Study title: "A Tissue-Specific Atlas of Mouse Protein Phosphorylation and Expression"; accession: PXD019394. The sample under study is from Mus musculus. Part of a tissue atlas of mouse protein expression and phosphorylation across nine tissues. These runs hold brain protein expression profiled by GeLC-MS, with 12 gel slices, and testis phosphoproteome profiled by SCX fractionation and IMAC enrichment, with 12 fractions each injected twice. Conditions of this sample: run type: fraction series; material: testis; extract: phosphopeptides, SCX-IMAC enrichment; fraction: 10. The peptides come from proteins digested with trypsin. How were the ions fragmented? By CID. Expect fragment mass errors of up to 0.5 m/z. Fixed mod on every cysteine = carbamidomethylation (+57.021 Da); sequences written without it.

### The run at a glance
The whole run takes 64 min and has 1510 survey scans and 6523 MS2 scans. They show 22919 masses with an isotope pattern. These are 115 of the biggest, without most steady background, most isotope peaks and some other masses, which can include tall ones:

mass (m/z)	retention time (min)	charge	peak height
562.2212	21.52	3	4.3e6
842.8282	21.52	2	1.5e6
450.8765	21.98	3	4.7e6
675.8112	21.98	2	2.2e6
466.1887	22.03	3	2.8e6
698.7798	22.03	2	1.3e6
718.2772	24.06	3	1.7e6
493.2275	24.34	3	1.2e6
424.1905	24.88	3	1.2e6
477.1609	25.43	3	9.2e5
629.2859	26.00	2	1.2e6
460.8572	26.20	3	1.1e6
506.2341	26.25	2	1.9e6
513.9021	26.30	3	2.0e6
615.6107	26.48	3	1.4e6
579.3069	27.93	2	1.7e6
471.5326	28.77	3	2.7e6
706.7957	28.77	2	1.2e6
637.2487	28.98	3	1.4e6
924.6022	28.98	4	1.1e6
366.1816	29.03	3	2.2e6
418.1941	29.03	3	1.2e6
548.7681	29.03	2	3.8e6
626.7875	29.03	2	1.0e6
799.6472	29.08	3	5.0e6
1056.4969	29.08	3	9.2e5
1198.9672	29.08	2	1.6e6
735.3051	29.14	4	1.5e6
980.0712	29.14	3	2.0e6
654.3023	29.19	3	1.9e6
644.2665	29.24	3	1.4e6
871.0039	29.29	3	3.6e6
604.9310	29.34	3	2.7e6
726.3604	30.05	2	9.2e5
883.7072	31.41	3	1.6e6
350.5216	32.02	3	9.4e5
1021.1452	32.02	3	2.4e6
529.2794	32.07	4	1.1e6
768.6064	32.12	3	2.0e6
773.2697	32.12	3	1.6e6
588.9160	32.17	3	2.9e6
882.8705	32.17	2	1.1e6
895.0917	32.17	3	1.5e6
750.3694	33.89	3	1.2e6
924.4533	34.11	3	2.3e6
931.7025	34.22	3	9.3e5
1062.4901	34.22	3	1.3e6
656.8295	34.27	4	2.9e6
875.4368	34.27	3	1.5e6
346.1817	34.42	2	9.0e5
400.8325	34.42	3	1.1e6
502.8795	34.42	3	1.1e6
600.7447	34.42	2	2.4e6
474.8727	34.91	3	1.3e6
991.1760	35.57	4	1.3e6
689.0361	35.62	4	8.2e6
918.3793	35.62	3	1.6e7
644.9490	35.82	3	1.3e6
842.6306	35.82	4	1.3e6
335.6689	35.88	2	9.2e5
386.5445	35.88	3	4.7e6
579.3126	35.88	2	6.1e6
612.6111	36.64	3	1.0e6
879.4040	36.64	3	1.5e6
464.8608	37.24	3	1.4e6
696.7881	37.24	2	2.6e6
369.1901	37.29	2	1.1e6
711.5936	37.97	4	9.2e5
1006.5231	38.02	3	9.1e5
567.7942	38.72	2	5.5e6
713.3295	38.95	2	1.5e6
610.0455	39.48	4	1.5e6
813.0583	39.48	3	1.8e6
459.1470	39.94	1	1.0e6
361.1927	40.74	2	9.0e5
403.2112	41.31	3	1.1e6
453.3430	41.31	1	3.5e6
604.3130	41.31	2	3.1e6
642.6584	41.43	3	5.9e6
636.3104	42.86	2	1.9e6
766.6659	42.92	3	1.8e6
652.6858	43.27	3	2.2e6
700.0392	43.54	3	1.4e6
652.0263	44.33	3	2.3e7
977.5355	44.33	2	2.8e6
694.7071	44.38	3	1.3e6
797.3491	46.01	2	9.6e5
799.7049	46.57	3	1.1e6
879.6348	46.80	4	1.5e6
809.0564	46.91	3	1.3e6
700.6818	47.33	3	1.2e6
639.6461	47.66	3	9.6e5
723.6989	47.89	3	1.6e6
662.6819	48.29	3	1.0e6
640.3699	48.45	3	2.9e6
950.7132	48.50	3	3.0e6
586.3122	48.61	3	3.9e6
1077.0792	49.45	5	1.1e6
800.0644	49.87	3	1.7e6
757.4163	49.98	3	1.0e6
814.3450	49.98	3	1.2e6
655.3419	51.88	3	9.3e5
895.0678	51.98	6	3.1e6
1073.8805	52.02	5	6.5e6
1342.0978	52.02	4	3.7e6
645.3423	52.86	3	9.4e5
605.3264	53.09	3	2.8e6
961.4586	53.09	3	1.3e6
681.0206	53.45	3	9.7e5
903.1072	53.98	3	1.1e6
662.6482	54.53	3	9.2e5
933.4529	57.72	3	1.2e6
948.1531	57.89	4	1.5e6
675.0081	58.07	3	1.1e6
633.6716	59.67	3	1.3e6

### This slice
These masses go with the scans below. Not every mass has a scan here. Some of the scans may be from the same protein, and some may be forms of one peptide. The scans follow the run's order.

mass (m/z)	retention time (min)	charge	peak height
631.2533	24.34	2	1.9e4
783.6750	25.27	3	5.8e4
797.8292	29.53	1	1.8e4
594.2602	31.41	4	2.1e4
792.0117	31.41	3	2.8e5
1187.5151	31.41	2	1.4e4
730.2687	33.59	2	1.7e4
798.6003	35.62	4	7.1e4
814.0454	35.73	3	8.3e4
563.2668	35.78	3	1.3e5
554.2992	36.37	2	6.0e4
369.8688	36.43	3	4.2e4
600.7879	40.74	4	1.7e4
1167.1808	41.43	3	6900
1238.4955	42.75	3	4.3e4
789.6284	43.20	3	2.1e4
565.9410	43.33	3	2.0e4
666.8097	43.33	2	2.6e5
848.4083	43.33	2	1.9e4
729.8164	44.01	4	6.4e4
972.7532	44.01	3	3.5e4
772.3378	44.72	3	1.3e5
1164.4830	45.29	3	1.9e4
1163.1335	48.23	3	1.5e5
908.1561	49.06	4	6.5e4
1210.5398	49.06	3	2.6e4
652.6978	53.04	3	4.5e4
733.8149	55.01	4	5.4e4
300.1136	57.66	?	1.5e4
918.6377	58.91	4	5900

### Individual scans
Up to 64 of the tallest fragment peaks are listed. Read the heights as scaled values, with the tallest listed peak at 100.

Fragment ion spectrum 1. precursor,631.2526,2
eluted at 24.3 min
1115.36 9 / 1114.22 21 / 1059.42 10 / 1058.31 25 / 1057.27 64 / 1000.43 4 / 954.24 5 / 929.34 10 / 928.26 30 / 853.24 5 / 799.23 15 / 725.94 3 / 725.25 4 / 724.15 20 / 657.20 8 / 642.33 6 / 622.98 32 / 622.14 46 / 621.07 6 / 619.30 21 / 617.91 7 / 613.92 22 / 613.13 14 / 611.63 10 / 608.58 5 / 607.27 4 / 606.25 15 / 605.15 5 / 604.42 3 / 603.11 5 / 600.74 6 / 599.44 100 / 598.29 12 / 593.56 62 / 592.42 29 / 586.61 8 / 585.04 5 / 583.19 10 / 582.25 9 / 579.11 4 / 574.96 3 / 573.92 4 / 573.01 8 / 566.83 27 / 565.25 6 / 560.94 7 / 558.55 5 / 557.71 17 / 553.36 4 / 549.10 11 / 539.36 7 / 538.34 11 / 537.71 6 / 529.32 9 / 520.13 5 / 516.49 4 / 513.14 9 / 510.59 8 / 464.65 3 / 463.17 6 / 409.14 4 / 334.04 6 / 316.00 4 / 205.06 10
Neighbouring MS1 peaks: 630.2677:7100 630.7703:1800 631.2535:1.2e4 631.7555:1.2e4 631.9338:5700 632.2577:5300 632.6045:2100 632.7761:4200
Ion assignments:
- 205.06: y2
- 316.00: y3-H2O
- 334.04: y3
- 409.14: b4
- 463.17: y4
- 520.13: b5-H2O
- 529.32: b9++
- 538.34: b5
- 557.71: b10++
- 605.15: y5-H2O
- 621.07: b6-H2O
- 622.14: prec-H2O++
- 724.15: y6
- 725.25: y6 13C
- 799.23: b7
- 853.24: y7
- 928.26: b8
- 929.34: b8 13C
- 954.24: y8
- 1057.27: b9
- 1058.31: b9 13C
- 1114.22: b10
- 1115.36: b10 13C
ID: GHLTETCEEGE, 0.99

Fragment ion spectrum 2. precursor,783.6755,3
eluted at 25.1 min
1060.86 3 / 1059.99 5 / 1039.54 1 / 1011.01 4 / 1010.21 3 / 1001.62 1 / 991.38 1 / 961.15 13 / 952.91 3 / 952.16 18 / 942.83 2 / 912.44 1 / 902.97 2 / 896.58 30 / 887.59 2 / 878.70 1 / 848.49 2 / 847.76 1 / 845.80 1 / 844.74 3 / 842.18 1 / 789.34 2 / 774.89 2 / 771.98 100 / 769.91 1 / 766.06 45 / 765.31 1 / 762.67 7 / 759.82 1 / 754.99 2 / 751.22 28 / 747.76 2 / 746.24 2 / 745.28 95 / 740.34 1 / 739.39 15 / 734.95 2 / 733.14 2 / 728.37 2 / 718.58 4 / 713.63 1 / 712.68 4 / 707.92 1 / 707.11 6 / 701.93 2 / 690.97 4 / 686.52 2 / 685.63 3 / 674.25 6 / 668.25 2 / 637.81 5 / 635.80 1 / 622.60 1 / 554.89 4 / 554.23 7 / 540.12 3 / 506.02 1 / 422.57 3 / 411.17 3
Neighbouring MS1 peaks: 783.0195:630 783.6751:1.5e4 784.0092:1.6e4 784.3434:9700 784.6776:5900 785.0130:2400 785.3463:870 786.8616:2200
Ion assignments:
- 411.17: b4-H2O
- 554.23: y9++
- 637.81: y10++
- 745.28: y12++
- 751.22: prec-H3PO4+++
- 896.58: y15++
- 952.16: y16-H2O++
- 961.15: y16++
- 1059.99: y18++
ID: ETVVESQSSQS[Phospho]PS[Phospho]PKRESAR, 0.80; ETVVESQSSQS[Phospho]PSPKRES[Phospho]AR, 0.15
The peaks do not settle the modification site.

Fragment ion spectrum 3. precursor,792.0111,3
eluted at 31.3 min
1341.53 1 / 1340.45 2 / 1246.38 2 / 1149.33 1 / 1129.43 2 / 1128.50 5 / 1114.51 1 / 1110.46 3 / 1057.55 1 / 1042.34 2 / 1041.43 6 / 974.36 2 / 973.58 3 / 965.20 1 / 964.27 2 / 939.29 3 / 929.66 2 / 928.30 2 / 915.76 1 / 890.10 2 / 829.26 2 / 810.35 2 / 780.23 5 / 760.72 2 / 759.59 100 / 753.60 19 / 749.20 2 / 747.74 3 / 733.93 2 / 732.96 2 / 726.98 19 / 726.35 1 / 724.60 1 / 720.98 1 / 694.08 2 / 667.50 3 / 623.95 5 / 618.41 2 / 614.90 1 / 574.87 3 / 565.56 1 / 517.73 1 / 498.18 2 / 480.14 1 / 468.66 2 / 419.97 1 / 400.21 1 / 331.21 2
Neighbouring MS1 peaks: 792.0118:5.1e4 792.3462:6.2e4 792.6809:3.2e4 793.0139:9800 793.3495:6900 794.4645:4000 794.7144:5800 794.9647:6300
Ion assignments:
- 400.21: y4-H3PO4
- 574.87: y11-H3PO4++
- 623.95: y11++
- 667.50: y12++
- 759.59: prec-H3PO4+++
- 928.30: b8
- 973.58: b18-H3PO4++
- 1041.43: b9
- 1042.34: b9 13C
- 1110.46: b10-H2O
- 1128.50: b10
- 1129.43: b10 13C
- 1246.38: y11
ID: SPERTEEVLSPDGS[Phospho]PSKS[Phospho]PSK, 0.90; SPERTEEVLSPDGS[Phospho]PSKSPS[Phospho]K, 0.05
The peaks do not settle the modification site.

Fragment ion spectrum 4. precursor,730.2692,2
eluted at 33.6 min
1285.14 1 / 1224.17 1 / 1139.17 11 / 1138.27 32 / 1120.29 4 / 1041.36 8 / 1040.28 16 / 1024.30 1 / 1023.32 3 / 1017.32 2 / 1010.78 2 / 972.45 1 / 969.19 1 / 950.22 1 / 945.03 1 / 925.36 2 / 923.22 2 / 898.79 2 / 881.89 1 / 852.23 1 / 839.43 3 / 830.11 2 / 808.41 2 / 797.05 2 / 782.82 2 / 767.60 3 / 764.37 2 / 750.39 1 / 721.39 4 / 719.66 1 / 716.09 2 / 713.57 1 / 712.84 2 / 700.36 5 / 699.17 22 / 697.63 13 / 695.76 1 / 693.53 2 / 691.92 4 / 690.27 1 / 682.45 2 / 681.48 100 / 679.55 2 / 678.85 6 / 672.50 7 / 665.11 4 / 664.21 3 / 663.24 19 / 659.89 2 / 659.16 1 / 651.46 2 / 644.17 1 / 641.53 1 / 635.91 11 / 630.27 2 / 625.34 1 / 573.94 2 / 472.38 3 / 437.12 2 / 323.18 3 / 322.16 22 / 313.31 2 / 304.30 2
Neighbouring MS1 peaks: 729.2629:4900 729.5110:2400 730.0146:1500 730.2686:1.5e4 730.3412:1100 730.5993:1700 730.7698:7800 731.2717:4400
Ion assignments:
- 322.16: y2
- 663.24: y5
- 664.21: y5 13C
- 681.48: prec-H3PO4++
- 699.17: b6-H3PO4
- 700.36: b6-H3PO4 13C
- 721.39: prec-H2O++
- 797.05: b6
- 925.36: b8-H3PO4
- 1023.32: b8
- 1024.30: b8 13C
- 1040.28: b9-H3PO4
- 1041.36: b9-H3PO4 13C
- 1120.29: b9-H2O
- 1138.27: b9
- 1139.17: b9 13C
ID: [Gln->pyro-Glu]-QSDRCS[Phospho]PEDFR, 0.98

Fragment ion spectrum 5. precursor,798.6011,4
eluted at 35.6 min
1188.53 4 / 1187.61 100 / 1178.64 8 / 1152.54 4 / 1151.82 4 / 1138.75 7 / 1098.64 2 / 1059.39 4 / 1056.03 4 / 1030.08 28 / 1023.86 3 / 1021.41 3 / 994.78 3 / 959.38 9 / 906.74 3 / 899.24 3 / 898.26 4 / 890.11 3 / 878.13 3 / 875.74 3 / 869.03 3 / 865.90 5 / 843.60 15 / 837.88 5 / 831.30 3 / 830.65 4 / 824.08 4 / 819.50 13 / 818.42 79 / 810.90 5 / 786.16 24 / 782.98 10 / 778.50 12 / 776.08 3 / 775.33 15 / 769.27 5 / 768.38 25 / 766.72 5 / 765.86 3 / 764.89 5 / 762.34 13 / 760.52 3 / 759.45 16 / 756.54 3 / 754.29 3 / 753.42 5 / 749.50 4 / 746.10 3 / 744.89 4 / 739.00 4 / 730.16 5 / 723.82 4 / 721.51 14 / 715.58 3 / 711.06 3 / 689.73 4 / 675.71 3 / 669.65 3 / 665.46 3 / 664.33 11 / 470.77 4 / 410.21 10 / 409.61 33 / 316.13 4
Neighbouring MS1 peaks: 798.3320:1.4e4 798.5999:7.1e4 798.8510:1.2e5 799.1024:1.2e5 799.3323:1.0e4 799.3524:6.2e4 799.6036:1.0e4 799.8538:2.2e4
Ion assignments:
- 316.13: b3
- 410.21: y8++
- 664.33: y6
- 665.46: y6 13C
- 721.51: y7
- 759.45: b24-H3PO4+++
- 768.38: b23+++
- 818.42: y8
- 819.50: y8 13C
- 824.08: b16++
- 830.65: y18++
- 843.60: b26+++
- 1138.75: b24-H3PO4++
- 1178.64: b24-H2O++
- 1187.61: b24++
ID: ADEPS[Phospho]PPAEEKDEGGGKEAAADAAPGPSASFR, 0.90

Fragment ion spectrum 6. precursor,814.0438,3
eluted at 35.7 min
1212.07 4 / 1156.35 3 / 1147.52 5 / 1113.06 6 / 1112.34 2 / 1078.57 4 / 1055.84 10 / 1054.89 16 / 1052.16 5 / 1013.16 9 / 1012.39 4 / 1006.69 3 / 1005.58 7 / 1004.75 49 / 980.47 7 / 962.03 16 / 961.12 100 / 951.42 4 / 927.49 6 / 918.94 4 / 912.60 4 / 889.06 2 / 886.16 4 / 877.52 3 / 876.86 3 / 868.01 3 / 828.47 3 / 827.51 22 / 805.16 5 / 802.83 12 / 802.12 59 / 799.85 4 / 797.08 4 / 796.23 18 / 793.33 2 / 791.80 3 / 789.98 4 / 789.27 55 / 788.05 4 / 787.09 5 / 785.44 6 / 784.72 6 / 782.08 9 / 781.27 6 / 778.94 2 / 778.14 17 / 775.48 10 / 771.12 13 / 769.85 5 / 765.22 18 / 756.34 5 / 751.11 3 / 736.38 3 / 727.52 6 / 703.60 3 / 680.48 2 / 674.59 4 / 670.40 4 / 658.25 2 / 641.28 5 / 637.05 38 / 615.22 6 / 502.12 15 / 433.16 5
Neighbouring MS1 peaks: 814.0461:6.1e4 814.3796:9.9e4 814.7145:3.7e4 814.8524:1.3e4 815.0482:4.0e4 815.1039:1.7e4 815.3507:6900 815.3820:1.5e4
Ion assignments:
- 433.16: b4
- 502.12: b5-H2O
- 637.05: y11++
- 727.52: y12++
- 765.22: y21-H2O+++
- 771.12: y21+++
- 778.14: y13++
- 827.51: y14++
- 961.12: y17++
- 1004.75: y18++
- 1054.89: y19++
- 1078.57: y9
ID: [Acetyl]-SSDTSPAVVTT[Phospho]PPPPSMPHKER, 0.90; [Acetyl]-SSDTSPAVVT[Phospho]TPPPPSMPHKER, 0.10
The peaks do not settle the modification site.

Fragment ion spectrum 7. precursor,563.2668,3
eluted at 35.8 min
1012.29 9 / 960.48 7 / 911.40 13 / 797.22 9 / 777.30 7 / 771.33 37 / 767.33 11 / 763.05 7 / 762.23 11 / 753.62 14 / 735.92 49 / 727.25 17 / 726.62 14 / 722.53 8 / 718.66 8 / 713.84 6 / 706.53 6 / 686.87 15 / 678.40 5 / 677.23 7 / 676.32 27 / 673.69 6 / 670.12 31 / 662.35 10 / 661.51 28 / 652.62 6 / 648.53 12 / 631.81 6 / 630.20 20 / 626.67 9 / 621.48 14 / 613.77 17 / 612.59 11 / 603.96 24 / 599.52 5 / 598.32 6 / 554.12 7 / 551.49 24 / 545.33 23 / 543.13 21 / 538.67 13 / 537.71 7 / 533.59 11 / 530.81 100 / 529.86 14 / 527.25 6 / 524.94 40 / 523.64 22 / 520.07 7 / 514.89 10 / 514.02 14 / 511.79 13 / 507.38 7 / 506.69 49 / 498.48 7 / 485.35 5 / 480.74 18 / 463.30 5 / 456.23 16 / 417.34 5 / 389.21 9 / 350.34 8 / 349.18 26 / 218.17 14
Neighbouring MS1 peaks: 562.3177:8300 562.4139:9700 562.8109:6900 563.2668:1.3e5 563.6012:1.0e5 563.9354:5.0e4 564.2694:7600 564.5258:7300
Ion assignments:
- 218.17: y2
- 349.18: y3
- 389.21: b4 or b8++
- 456.23: y8++
- 480.74: b10-H3PO4++
- 506.69: y9++
- 529.86: b10++
- 530.81: prec-H3PO4+++
- 613.77: b12++
- 621.48: b13-H3PO4++
- 630.20: y6 or y13-H3PO4++
- 661.51: b13-H2O++
- 670.12: b13++
- 676.32: b7
- 677.23: b7 13C
- 686.87: b14-H3PO4++
- 722.53: b15-H3PO4++
- 735.92: b14++
- 771.33: b15++
- 777.30: b8
- 797.22: y7
- 911.40: y8
- 960.48: b10-H3PO4
- 1012.29: y9
ID: HPPGSSITNS[Phospho]PALMAK, 0.99

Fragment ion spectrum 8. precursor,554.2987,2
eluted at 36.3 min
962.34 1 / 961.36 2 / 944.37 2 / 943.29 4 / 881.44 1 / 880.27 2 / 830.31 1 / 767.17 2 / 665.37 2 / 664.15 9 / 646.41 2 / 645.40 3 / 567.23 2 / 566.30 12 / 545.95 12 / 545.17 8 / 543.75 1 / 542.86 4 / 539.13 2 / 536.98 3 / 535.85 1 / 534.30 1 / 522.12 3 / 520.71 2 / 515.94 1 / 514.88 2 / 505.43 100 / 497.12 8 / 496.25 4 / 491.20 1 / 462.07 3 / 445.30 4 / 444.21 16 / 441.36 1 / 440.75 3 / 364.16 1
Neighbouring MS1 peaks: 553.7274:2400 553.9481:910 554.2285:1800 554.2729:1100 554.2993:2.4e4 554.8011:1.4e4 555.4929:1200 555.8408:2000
Ion assignments:
- 440.75: y7++
- 444.21: y4
- 445.30: y4 13C
- 497.12: b4
- 505.43: prec-H3PO4++
- 545.17: prec-H2O++
- 545.95: prec-NH3++
- 566.30: b5-H3PO4
- 567.23: b5-H3PO4 13C
- 664.15: b5
- 880.27: y7
- 881.44: y7 13C
- 943.29: b8-H2O
- 961.36: b8
- 962.34: b8 13C
ID: NLLRS[Phospho]PSIK, 0.95

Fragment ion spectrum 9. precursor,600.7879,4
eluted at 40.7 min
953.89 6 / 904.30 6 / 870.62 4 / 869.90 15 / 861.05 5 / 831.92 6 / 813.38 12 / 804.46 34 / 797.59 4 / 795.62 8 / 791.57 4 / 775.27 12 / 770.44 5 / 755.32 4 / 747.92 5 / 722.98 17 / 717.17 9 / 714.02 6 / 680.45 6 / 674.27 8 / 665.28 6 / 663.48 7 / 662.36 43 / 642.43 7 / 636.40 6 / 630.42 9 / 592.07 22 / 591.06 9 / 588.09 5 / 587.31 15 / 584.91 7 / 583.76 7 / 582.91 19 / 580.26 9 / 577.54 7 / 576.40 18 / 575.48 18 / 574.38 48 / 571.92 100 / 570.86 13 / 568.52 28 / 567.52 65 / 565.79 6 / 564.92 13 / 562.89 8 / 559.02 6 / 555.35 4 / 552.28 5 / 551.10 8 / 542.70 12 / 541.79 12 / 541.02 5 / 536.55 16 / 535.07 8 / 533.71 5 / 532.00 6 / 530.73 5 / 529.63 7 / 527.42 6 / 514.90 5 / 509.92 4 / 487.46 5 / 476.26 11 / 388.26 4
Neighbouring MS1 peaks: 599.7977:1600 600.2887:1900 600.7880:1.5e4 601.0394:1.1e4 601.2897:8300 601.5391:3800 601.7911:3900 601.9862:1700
Ion assignments:
- 476.26: y4
- 542.70: b14+++
- 580.26: b10++ or b15+++
- 662.36: y6
- 663.48: y6 13C
- 665.28: b12-H3PO4++
- 714.02: b13-H3PO4++
- 747.92: y13++
- 775.27: y7
- 804.46: b14-H2O++
- 813.38: b14++
- 869.90: b15++
ID: GRLPNNSS[Phospho]RPST[Phospho]PTISVLESK, 0.25; GRLPNNS[Phospho]SRPST[Phospho]PTISVLESK, 0.25; GRLPNNSS[Phospho]RPS[Phospho]TPTISVLESK, 0.15; GRLPNNS[Phospho]SRPS[Phospho]TPTISVLESK, 0.10
The peaks do not settle the modification site.

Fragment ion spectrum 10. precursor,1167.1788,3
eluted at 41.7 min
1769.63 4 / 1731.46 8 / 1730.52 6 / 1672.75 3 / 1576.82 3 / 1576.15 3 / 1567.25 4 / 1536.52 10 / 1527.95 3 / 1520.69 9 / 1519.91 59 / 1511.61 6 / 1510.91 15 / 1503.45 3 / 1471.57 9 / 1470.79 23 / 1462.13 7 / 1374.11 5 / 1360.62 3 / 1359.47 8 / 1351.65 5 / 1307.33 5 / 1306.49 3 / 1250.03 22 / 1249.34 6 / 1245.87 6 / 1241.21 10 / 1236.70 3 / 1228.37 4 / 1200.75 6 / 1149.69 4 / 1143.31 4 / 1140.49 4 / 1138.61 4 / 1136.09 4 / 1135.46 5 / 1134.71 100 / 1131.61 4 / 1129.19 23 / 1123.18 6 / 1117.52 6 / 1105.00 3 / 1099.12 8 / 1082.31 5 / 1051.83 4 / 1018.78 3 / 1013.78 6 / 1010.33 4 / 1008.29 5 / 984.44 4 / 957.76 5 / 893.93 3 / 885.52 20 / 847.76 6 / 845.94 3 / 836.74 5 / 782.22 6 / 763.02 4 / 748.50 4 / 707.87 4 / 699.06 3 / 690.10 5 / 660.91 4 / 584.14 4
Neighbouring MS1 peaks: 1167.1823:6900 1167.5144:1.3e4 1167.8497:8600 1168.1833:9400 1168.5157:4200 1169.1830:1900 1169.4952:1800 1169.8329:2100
Ion assignments:
- 782.22: y6
- 885.52: y15++
- 893.93: y16-H3PO4++
- 1010.33: y8
- 1051.83: b18++
- 1082.31: b10-NH3
- 1134.71: prec-H3PO4+++
- 1241.21: b11-H2O or y21-NH3++
- 1250.03: y21++
- 1306.49: y22++
- 1359.47: b24++
- 1470.79: y26-H3PO4++ or y25++
- 1510.91: y26-H2O++ or y26-NH3++
- 1519.91: y26++
- 1536.52: b27-H3PO4++
- 1730.52: b15
- 1769.63: y15
ID: STCLPSELNPCNQNDFKPTNGDIDRQS[Phospho]PSK, 0.70; STCLPSELNPCNQNDFKPTNGDIDRQSPS[Phospho]K, 0.15
The peaks do not settle the modification site.

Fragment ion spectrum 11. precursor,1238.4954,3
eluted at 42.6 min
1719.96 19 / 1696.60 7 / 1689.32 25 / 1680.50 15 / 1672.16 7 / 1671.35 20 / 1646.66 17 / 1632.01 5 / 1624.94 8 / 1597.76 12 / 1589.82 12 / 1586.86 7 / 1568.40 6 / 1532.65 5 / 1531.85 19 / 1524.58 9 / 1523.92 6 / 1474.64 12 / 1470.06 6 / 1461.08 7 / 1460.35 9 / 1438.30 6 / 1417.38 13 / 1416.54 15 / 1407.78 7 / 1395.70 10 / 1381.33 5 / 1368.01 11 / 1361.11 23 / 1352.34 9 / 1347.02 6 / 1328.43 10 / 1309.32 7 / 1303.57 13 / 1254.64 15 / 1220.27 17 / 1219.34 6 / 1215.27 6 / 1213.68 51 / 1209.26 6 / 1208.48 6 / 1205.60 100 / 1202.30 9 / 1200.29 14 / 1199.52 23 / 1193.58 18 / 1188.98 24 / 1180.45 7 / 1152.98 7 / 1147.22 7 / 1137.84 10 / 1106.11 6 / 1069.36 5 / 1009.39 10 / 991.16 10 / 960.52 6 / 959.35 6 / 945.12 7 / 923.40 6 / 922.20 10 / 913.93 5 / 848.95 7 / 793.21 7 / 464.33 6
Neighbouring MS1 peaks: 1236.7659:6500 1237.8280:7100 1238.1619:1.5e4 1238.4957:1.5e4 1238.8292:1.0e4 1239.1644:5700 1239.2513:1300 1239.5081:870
Ion assignments:
- 464.33: y4
- 793.21: y7
- 848.95: y14++
- 922.20: y8
- 923.40: y8 13C
- 959.35: b16-H3PO4++
- 1137.84: b18++
- 1152.98: b19-H3PO4++
- 1180.45: y10
- 1202.30: b19++
- 1303.57: y21++
- 1347.02: b22-H3PO4++
- 1361.11: y22++
- 1395.70: b22++
- 1460.35: b23++
- 1474.64: y24++
- 1524.58: b24++
- 1531.85: y25++
- 1624.94: b26++
- 1680.50: b27-H2O++ or b27-NH3++
- 1689.32: b27++
- 1696.60: y14
- 1719.96: y28++
ID: CIFTQNVQDVRS[Phospho]DNEEEEEEEEEEEAESTK as its M+2 isotope, 0.85; CIFTQN[Deamidated]VQDVRS[Phospho]DNEEEEEEEEEEEAESTK as its M+1 isotope, 0.10
Either deamidation, or the instrument picked a heavier isotope.

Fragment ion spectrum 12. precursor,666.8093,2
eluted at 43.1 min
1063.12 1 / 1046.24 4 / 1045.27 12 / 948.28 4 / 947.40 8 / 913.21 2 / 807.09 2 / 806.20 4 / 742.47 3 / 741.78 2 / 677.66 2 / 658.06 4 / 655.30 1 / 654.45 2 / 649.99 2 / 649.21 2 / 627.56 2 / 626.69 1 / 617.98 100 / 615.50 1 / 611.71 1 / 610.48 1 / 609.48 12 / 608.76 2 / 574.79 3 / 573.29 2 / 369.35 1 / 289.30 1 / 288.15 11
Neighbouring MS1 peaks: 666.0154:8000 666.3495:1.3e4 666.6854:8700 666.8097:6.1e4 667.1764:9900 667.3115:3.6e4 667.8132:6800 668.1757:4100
Ion assignments:
- 288.15: y2
- 573.29: b5-H3PO4
- 617.98: prec-H3PO4++
- 947.40: b8-H3PO4
- 948.28: b8-H3PO4 13C
- 1045.27: b8
ID: LRSFS[Phospho]MQDLR, 0.55; LRS[Phospho]FSMQDLR, 0.20
The peaks do not settle the modification site.

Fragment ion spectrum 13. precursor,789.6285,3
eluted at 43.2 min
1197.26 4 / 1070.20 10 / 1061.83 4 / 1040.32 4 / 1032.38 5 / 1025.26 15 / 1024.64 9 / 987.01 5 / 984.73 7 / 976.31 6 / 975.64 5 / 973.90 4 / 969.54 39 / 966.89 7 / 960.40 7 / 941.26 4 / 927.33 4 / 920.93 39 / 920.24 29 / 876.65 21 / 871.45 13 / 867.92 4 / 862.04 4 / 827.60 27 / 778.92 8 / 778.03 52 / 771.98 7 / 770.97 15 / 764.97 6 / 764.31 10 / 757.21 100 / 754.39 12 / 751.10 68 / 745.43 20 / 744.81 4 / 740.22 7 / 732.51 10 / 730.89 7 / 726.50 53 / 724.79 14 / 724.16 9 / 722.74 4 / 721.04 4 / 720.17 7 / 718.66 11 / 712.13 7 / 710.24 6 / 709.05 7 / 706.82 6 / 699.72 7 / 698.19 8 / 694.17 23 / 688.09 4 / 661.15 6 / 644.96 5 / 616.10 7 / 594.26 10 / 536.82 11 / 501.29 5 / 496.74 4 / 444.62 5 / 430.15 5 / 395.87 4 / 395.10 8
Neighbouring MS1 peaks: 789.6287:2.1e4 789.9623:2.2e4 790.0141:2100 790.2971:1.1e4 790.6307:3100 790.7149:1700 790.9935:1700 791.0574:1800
Ion assignments:
- 395.10: y7++
- 430.15: b4
- 536.82: y10++
- 594.26: y11++
- 616.10: b5
- 644.96: y12++
- 726.50: y18-H2O+++
- 732.51: y6 or y18+++
- 757.21: prec-H3PO4+++
- 770.97: y19+++
- 827.60: y15-H3PO4++
- 871.45: y8-NH3
- 876.65: y15++
- 969.54: y16++
ID: GDQEWS[Phospho]S[Phospho]ETDALVGHHQSHS, 0.90; GDQEWS[Phospho]SET[Phospho]DALVGHHQSHS, 0.05
The peaks do not settle the modification site.

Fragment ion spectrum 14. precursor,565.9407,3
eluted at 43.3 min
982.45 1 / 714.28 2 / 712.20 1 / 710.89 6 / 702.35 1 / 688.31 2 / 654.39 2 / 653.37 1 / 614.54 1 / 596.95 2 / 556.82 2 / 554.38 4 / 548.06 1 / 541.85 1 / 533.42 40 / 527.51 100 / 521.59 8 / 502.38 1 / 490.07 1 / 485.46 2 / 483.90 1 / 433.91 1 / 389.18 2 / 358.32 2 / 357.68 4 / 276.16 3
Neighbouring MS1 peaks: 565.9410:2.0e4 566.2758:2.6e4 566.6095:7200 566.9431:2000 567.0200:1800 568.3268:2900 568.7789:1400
Ion assignments:
- 276.16: y2
- 357.68: y6++
- 389.18: y3
- 527.51: b4
- 533.42: prec-H3PO4+++
- 654.39: b11++
- 710.89: b12++
- 982.45: b8
ID: HLYISS[Phospho]SNPDLITR, 0.55; HLYISSS[Phospho]NPDLITR, 0.40
The peaks do not settle the modification site.

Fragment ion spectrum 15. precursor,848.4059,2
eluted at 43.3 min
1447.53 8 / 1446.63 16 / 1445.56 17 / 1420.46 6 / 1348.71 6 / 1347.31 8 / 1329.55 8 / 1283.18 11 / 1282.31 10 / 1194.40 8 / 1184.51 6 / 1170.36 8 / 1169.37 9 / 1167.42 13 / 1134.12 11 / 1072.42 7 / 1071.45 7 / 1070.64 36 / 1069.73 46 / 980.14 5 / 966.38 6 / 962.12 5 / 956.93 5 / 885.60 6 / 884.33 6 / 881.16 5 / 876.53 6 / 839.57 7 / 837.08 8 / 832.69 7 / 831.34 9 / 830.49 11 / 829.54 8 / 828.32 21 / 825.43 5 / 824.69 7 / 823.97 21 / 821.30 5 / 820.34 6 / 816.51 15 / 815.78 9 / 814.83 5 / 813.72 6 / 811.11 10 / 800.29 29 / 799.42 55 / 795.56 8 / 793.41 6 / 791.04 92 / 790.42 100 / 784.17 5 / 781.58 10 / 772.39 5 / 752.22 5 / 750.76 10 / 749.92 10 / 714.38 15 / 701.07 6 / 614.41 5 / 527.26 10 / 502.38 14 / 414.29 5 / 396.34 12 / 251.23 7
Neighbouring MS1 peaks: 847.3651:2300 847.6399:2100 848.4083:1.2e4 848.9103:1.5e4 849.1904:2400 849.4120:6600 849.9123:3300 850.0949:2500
Ion assignments:
- 251.23: b2
- 414.29: b3
- 502.38: y4
- 527.26: b4
- 614.41: b5
- 714.38: y6
- 799.42: prec-H3PO4++
- 828.32: y7
- 839.57: prec-H2O++
- 884.33: b8-H3PO4
- 1169.37: y10
- 1170.36: y10 13C
- 1184.51: y11-H3PO4
- 1194.40: b10
- 1282.31: y11
- 1420.46: b12
- 1445.56: y12
- 1446.63: y12 13C
ID: HLYISSS[Phospho]NPDLITR, 0.65; HLYISS[Phospho]SNPDLITR, 0.30
The peaks do not settle the modification site.

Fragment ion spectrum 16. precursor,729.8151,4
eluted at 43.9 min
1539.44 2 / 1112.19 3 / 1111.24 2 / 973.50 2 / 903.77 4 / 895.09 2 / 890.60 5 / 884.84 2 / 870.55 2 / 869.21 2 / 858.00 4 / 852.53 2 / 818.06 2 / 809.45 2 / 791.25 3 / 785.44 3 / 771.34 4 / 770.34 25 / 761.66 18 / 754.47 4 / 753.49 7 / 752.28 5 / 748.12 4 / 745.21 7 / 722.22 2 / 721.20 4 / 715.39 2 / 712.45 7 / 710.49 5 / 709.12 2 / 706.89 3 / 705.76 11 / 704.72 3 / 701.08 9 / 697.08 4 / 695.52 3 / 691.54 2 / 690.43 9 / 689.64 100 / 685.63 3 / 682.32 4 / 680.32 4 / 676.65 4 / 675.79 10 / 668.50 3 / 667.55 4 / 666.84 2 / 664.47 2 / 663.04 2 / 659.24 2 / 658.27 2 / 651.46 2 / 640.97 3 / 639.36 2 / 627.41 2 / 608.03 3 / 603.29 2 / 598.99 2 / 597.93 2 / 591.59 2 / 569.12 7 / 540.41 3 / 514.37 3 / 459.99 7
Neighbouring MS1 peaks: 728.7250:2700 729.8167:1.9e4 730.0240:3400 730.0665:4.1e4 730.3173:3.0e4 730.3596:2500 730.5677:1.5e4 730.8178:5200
Ion assignments:
- 514.37: y4
- 640.97: y12++
- 651.46: y5
- 689.64: y13++
- 721.20: b13-H3PO4++
- 761.66: b13-H2O++ or b13-NH3++
- 852.53: y7-NH3
- 1539.44: b13
ID: SCS[Phospho]MELHGEGNQEPGSPAVFAHPLER, 0.55; S[Phospho]CSMELHGEGNQEPGSPAVFAHPLER, 0.45
The peaks do not settle the modification site.

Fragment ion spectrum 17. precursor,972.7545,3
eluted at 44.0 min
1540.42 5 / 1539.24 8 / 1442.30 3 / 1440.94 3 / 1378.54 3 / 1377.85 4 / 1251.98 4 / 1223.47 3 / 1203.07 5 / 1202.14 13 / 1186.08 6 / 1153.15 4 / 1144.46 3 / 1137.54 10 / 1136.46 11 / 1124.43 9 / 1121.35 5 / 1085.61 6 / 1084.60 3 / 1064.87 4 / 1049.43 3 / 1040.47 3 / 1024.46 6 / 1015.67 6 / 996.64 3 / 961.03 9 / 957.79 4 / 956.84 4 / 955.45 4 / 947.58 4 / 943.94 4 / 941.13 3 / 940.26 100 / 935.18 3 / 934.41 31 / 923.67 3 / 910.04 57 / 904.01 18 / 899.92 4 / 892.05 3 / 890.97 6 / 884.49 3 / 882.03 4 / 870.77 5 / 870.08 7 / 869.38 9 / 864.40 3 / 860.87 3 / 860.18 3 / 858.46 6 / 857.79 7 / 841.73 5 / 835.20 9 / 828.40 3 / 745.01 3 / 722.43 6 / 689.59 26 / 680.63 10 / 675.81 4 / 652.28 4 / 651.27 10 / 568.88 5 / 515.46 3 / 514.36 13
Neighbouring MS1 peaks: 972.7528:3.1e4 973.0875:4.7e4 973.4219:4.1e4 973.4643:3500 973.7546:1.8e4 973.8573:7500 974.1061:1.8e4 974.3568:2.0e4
Ion assignments:
- 514.36: y4
- 515.46: y4 13C
- 651.27: y5
- 652.28: y5 13C
- 680.63: y13-H2O++ or y13-NH3++
- 689.59: y13++
- 722.43: y6
- 841.73: b16-H3PO4++
- 869.38: y7
- 940.26: prec-H3PO4+++
- 996.64: y19++
- 1024.46: b19++
- 1064.87: y20++
- 1084.60: b21-H3PO4++
- 1124.43: b21-H2O++
- 1136.46: y10
- 1153.15: b22-H3PO4++
- 1186.08: y22++
- 1202.14: b22++
- 1223.47: y11
- 1377.85: y13
- 1539.24: b13
- 1540.42: b13 13C
ID: S[Phospho]CSMELHGEGNQEPGSPAVFAHPLER, 0.60; SCS[Phospho]MELHGEGNQEPGSPAVFAHPLER, 0.35
The peaks do not settle the modification site.

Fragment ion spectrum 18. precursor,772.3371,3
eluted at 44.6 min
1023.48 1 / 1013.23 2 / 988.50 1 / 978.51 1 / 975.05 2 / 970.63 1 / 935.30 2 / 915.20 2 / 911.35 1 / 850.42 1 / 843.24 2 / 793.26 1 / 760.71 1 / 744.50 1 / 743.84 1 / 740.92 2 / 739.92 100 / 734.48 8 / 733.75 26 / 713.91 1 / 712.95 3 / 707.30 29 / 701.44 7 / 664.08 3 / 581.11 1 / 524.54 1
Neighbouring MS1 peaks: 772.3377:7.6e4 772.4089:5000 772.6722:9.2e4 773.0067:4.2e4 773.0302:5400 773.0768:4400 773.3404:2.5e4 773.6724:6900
Ion assignments:
- 664.08: y12-H3PO4++
- 712.95: y12++
- 739.92: prec-H3PO4+++
ID: HLEDAGST[Phospho]PS[Phospho]IGENDLKFPK, 0.40; HLEDAGS[Phospho]TPS[Phospho]IGENDLKFPK, 0.35; HLEDAGS[Phospho]T[Phospho]PSIGENDLKFPK, 0.15
The peaks do not settle the modification site.

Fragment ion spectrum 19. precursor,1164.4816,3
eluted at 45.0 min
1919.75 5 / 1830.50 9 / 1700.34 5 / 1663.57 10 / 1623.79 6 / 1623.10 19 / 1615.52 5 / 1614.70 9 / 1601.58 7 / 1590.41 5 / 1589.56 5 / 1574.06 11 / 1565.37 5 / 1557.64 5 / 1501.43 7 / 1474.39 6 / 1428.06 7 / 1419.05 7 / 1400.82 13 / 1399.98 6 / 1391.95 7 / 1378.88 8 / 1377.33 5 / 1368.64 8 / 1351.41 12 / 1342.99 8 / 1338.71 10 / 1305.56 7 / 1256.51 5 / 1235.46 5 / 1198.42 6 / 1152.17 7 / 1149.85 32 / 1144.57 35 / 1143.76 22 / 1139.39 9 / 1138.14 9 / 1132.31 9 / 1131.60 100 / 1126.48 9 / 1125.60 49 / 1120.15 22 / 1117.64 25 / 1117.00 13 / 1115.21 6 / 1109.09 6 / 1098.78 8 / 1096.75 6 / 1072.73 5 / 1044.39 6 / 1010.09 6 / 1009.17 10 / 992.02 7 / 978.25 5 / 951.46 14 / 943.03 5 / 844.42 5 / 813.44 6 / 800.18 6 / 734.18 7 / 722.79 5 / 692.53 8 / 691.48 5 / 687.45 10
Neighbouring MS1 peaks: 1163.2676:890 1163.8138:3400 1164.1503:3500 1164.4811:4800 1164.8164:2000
Ion assignments: no assignments
ID: unknown

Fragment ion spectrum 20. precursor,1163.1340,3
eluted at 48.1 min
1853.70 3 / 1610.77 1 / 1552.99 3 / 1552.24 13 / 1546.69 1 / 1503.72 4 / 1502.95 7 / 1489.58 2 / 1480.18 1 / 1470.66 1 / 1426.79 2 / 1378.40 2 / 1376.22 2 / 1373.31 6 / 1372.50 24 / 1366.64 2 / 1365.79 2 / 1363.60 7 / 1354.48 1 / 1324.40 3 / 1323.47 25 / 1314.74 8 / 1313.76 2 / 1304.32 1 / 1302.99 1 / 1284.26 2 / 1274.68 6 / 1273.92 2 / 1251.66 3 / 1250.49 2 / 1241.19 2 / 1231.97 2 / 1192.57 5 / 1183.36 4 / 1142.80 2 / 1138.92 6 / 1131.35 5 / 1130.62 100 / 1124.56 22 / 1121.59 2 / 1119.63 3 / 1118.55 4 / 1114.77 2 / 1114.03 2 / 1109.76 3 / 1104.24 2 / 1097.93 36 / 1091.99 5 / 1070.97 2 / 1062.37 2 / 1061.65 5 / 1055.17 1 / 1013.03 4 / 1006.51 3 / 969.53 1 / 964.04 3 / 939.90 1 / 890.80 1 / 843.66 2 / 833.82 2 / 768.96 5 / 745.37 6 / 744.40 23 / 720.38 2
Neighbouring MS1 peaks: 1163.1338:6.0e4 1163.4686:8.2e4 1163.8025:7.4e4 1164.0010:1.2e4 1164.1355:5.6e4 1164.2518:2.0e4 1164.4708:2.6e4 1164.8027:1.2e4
Ion assignments:
- 744.40: y6
- 745.37: y6 13C
- 768.96: b15-H3PO4++
- 833.82: b16-H3PO4++
- 1006.51: y8
- 1013.03: b19-H3PO4++
- 1121.59: y9
- 1130.62: prec-H3PO4+++
- 1192.57: b22-H3PO4++
- 1363.60: b24-H2O++
- 1372.50: b24++ or b13-H2O
- 1552.24: b27++
- 1853.70: y15
ID: ARADEAT[Phospho]AGGSRS[Phospho]EDEDEDDEDYVPYVPLR, 0.45; ARADEAT[Phospho]AGGS[Phospho]RSEDEDEDDEDYVPYVPLR, 0.30; ARADEATAGGS[Phospho]RS[Phospho]EDEDEDDEDYVPYVPLR, 0.15
The peaks do not settle the modification site.

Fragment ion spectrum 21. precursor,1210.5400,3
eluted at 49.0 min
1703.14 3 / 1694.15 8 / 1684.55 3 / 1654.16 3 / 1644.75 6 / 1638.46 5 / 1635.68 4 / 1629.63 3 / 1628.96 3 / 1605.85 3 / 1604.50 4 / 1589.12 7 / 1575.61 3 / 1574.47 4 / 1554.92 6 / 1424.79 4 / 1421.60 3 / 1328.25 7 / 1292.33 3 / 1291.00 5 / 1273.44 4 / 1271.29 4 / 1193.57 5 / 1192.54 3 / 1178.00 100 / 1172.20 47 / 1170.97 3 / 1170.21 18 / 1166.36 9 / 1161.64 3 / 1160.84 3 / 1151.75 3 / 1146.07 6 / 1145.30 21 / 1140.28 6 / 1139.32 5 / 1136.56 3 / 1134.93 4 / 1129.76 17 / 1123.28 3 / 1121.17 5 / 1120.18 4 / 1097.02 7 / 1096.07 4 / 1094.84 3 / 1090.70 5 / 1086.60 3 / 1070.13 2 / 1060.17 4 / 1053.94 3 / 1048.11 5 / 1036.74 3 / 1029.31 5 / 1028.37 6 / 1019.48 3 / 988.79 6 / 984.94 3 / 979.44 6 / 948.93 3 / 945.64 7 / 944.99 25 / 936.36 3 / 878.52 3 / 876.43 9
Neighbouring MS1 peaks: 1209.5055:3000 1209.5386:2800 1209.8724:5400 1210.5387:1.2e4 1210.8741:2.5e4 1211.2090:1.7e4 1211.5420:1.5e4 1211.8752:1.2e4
Ion assignments:
- 876.43: y8
- 944.99: y17++
- 948.93: b17-H3PO4++
- 1129.76: y30-H2O+++
- 1170.21: y21++
- 1178.00: prec-H3PO4+++
- 1193.57: b11-H3PO4
- 1424.79: y26++
- 1635.68: y15
ID: KPES[Phospho]PYGHLSDAPDS[Phospho]PRPVMTSEDSGLFSPIR, 0.90

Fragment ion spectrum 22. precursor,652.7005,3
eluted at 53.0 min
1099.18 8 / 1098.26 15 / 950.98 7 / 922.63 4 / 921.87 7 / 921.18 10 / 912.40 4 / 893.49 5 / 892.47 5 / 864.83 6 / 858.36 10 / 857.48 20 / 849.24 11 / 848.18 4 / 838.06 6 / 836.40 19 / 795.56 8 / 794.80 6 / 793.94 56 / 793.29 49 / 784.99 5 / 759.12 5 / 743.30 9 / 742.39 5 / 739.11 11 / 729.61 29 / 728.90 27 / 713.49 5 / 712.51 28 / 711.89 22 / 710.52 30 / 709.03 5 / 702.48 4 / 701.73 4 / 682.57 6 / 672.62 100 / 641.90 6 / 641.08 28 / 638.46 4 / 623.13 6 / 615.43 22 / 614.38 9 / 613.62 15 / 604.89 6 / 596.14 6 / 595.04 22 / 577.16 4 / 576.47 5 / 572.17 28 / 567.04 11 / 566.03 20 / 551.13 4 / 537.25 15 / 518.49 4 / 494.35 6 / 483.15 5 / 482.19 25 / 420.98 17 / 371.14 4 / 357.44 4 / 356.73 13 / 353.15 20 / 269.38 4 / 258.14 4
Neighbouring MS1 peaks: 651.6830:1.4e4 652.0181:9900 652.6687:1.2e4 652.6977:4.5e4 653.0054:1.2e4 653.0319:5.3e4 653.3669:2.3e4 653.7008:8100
Ion assignments:
- 353.15: b3-H2O
- 356.73: y7++
- 371.14: b3
- 420.98: y8++
- 482.19: b4-H2O
- 483.15: b4-H2O 13C
- 494.35: y9++
- 551.13: y10++
- 572.17: y15+++
- 615.43: y6 or y11++
- 623.13: b10++
- 672.62: y12++
- 710.52: b6-NH3
- 712.51: y7
- 713.49: y7 13C
- 728.90: y13++
- 793.94: y14++
- 857.48: y15++
ID: ELQELNELFKPVVAAQK, 0.95

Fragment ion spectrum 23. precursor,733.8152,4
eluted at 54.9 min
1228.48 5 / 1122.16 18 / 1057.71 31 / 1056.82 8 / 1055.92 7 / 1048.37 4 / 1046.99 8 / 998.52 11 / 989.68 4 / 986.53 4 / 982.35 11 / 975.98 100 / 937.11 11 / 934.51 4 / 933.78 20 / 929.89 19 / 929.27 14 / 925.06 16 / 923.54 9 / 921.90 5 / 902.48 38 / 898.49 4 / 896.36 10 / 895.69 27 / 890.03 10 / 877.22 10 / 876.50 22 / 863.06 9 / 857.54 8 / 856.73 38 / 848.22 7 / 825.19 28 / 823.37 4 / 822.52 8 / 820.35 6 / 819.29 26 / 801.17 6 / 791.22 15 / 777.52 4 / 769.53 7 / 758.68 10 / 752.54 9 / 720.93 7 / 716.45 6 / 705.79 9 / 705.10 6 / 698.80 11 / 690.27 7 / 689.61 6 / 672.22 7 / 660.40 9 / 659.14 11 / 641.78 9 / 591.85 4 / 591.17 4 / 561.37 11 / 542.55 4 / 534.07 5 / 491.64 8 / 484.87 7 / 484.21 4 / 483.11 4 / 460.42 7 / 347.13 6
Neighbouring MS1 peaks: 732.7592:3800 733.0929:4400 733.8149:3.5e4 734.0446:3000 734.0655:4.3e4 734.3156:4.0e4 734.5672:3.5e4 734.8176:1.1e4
Ion assignments:
- 347.13: y3
- 484.87: b8-H3PO4++
- 491.64: y8++
- 542.55: b9-H3PO4++
- 561.37: y5
- 591.17: b9++
- 659.14: b5
- 672.22: y6-H2O
- 690.27: y6
- 758.68: y19+++ or b19-H3PO4+++
- 791.22: b19+++
- 819.29: y7
- 820.35: y7 13C
- 825.19: b20+++
- 876.50: y15++
- 895.69: b22+++
- 902.48: b15++
- 929.27: b23+++
- 933.78: y16++
- 937.11: b7
- 975.98: b16++
- 982.35: y8
- 998.52: y17++
- 1046.99: y18-H2O++
- 1055.92: y18++
- 1057.71: b17++
- 1122.16: b18++
ID: RGS[Phospho]MFYDEDGDLAHEFYEETIVTK, 0.65; RGSMFY[Phospho]DEDGDLAHEFYEETIVTK, 0.35
The peaks do not settle the modification site.

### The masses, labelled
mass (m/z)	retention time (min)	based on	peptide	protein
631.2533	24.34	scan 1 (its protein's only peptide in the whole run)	GHLTETCEEGE	Tdrp (rests on one peptide)
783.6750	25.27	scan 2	ETVVESQSSQS[Phospho]PS[Phospho]PKRESAR (site uncertain)	Scaf11
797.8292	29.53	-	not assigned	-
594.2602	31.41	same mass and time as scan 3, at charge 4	SPERTEEVLSPDGS[Phospho]PSKS[Phospho]PSK (site uncertain)	Add3
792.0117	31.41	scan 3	SPERTEEVLSPDGS[Phospho]PSKS[Phospho]PSK (site uncertain)	Add3
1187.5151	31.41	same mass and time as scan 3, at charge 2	SPERTEEVLSPDGS[Phospho]PSKS[Phospho]PSK (site uncertain)	Add3
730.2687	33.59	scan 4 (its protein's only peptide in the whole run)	[Gln->pyro-Glu]-QSDRCS[Phospho]PEDFR	Rbm12b2 (rests on one peptide)
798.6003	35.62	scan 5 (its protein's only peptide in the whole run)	ADEPS[Phospho]PPAEEKDEGGGKEAAADAAPGPSASFR	Gtf3c4 (rests on one peptide)
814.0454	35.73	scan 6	[Acetyl]-SSDTSPAVVTT[Phospho]PPPPSMPHKER (site uncertain)	Add3
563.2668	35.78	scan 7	HPPGSSITNS[Phospho]PALMAK	Dennd4c
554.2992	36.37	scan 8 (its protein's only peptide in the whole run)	NLLRS[Phospho]PSIK	Mapkbp1 (rests on one peptide)
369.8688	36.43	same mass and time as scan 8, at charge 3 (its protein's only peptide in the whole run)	NLLRS[Phospho]PSIK	Mapkbp1 (rests on one peptide)
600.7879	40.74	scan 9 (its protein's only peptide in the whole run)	GRLPNNSS[Phospho]RPST[Phospho]PTISVLESK (only a guess)	Ezh2, if the peptide is right (rests on one peptide)
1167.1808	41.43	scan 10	STCLPSELNPCNQNDFKPTNGDIDRQS[Phospho]PSK (site uncertain)	Akap11
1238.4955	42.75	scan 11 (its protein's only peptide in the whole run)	CIFTQNVQDVRS[Phospho]DNEEEEEEEEEEEAESTK as its M+2 isotope	Cers3 (rests on one peptide)
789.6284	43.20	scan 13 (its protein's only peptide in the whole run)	GDQEWS[Phospho]S[Phospho]ETDALVGHHQSHS (site uncertain)	Tmem179b (rests on one peptide)
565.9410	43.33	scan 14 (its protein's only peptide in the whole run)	HLYISS[Phospho]SNPDLITR (site uncertain)	Ptpn21 (rests on one peptide)
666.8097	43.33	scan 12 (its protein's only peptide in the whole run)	LRSFS[Phospho]MQDLR (uncertain)	Reep4, if the peptide is right (rests on one peptide)
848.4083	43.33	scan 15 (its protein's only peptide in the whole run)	HLYISSS[Phospho]NPDLITR (site uncertain)	Ptpn21 (rests on one peptide)
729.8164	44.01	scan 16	SCS[Phospho]MELHGEGNQEPGSPAVFAHPLER (site uncertain)	Dennd4c
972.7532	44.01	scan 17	S[Phospho]CSMELHGEGNQEPGSPAVFAHPLER (site uncertain)	Dennd4c
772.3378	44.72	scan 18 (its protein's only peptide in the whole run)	HLEDAGST[Phospho]PS[Phospho]IGENDLKFPK (site uncertain)	Rictor (rests on one peptide)
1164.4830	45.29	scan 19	not assigned	-
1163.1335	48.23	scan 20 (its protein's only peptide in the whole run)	ARADEAT[Phospho]AGGSRS[Phospho]EDEDEDDEDYVPYVPLR (site uncertain)	Ddx41 (rests on one peptide)
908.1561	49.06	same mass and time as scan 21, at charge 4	KPES[Phospho]PYGHLSDAPDS[Phospho]PRPVMTSEDSGLFSPIR	Akap11
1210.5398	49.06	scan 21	KPES[Phospho]PYGHLSDAPDS[Phospho]PRPVMTSEDSGLFSPIR	Akap11
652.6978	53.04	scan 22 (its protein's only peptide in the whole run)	ELQELNELFKPVVAAQK	Zc3h15 (rests on one peptide)
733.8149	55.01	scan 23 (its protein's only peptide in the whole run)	RGS[Phospho]MFYDEDGDLAHEFYEETIVTK (site uncertain)	Tusc2 (rests on one peptide)
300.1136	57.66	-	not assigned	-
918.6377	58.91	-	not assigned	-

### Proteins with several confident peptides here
- Scans 3 and 6: 2 peptides of Gamma-adducin (Add3, Q9QYB5). These scans cover residues 2-23 and 664-684 of its 706 residues.
- Scans 7, 16 and 17: 2 peptides of DENN domain-containing protein 4C (Dennd4c, A6H8H2). These scans cover residues 731-746 and 1246-1271 of its 1906 residues.
- Scans 10 and 21: 2 peptides of A kinase anchor protein 11 (Akap11, E9Q777). These scans cover residues 420-451 and 828-857 of its 1894 residues.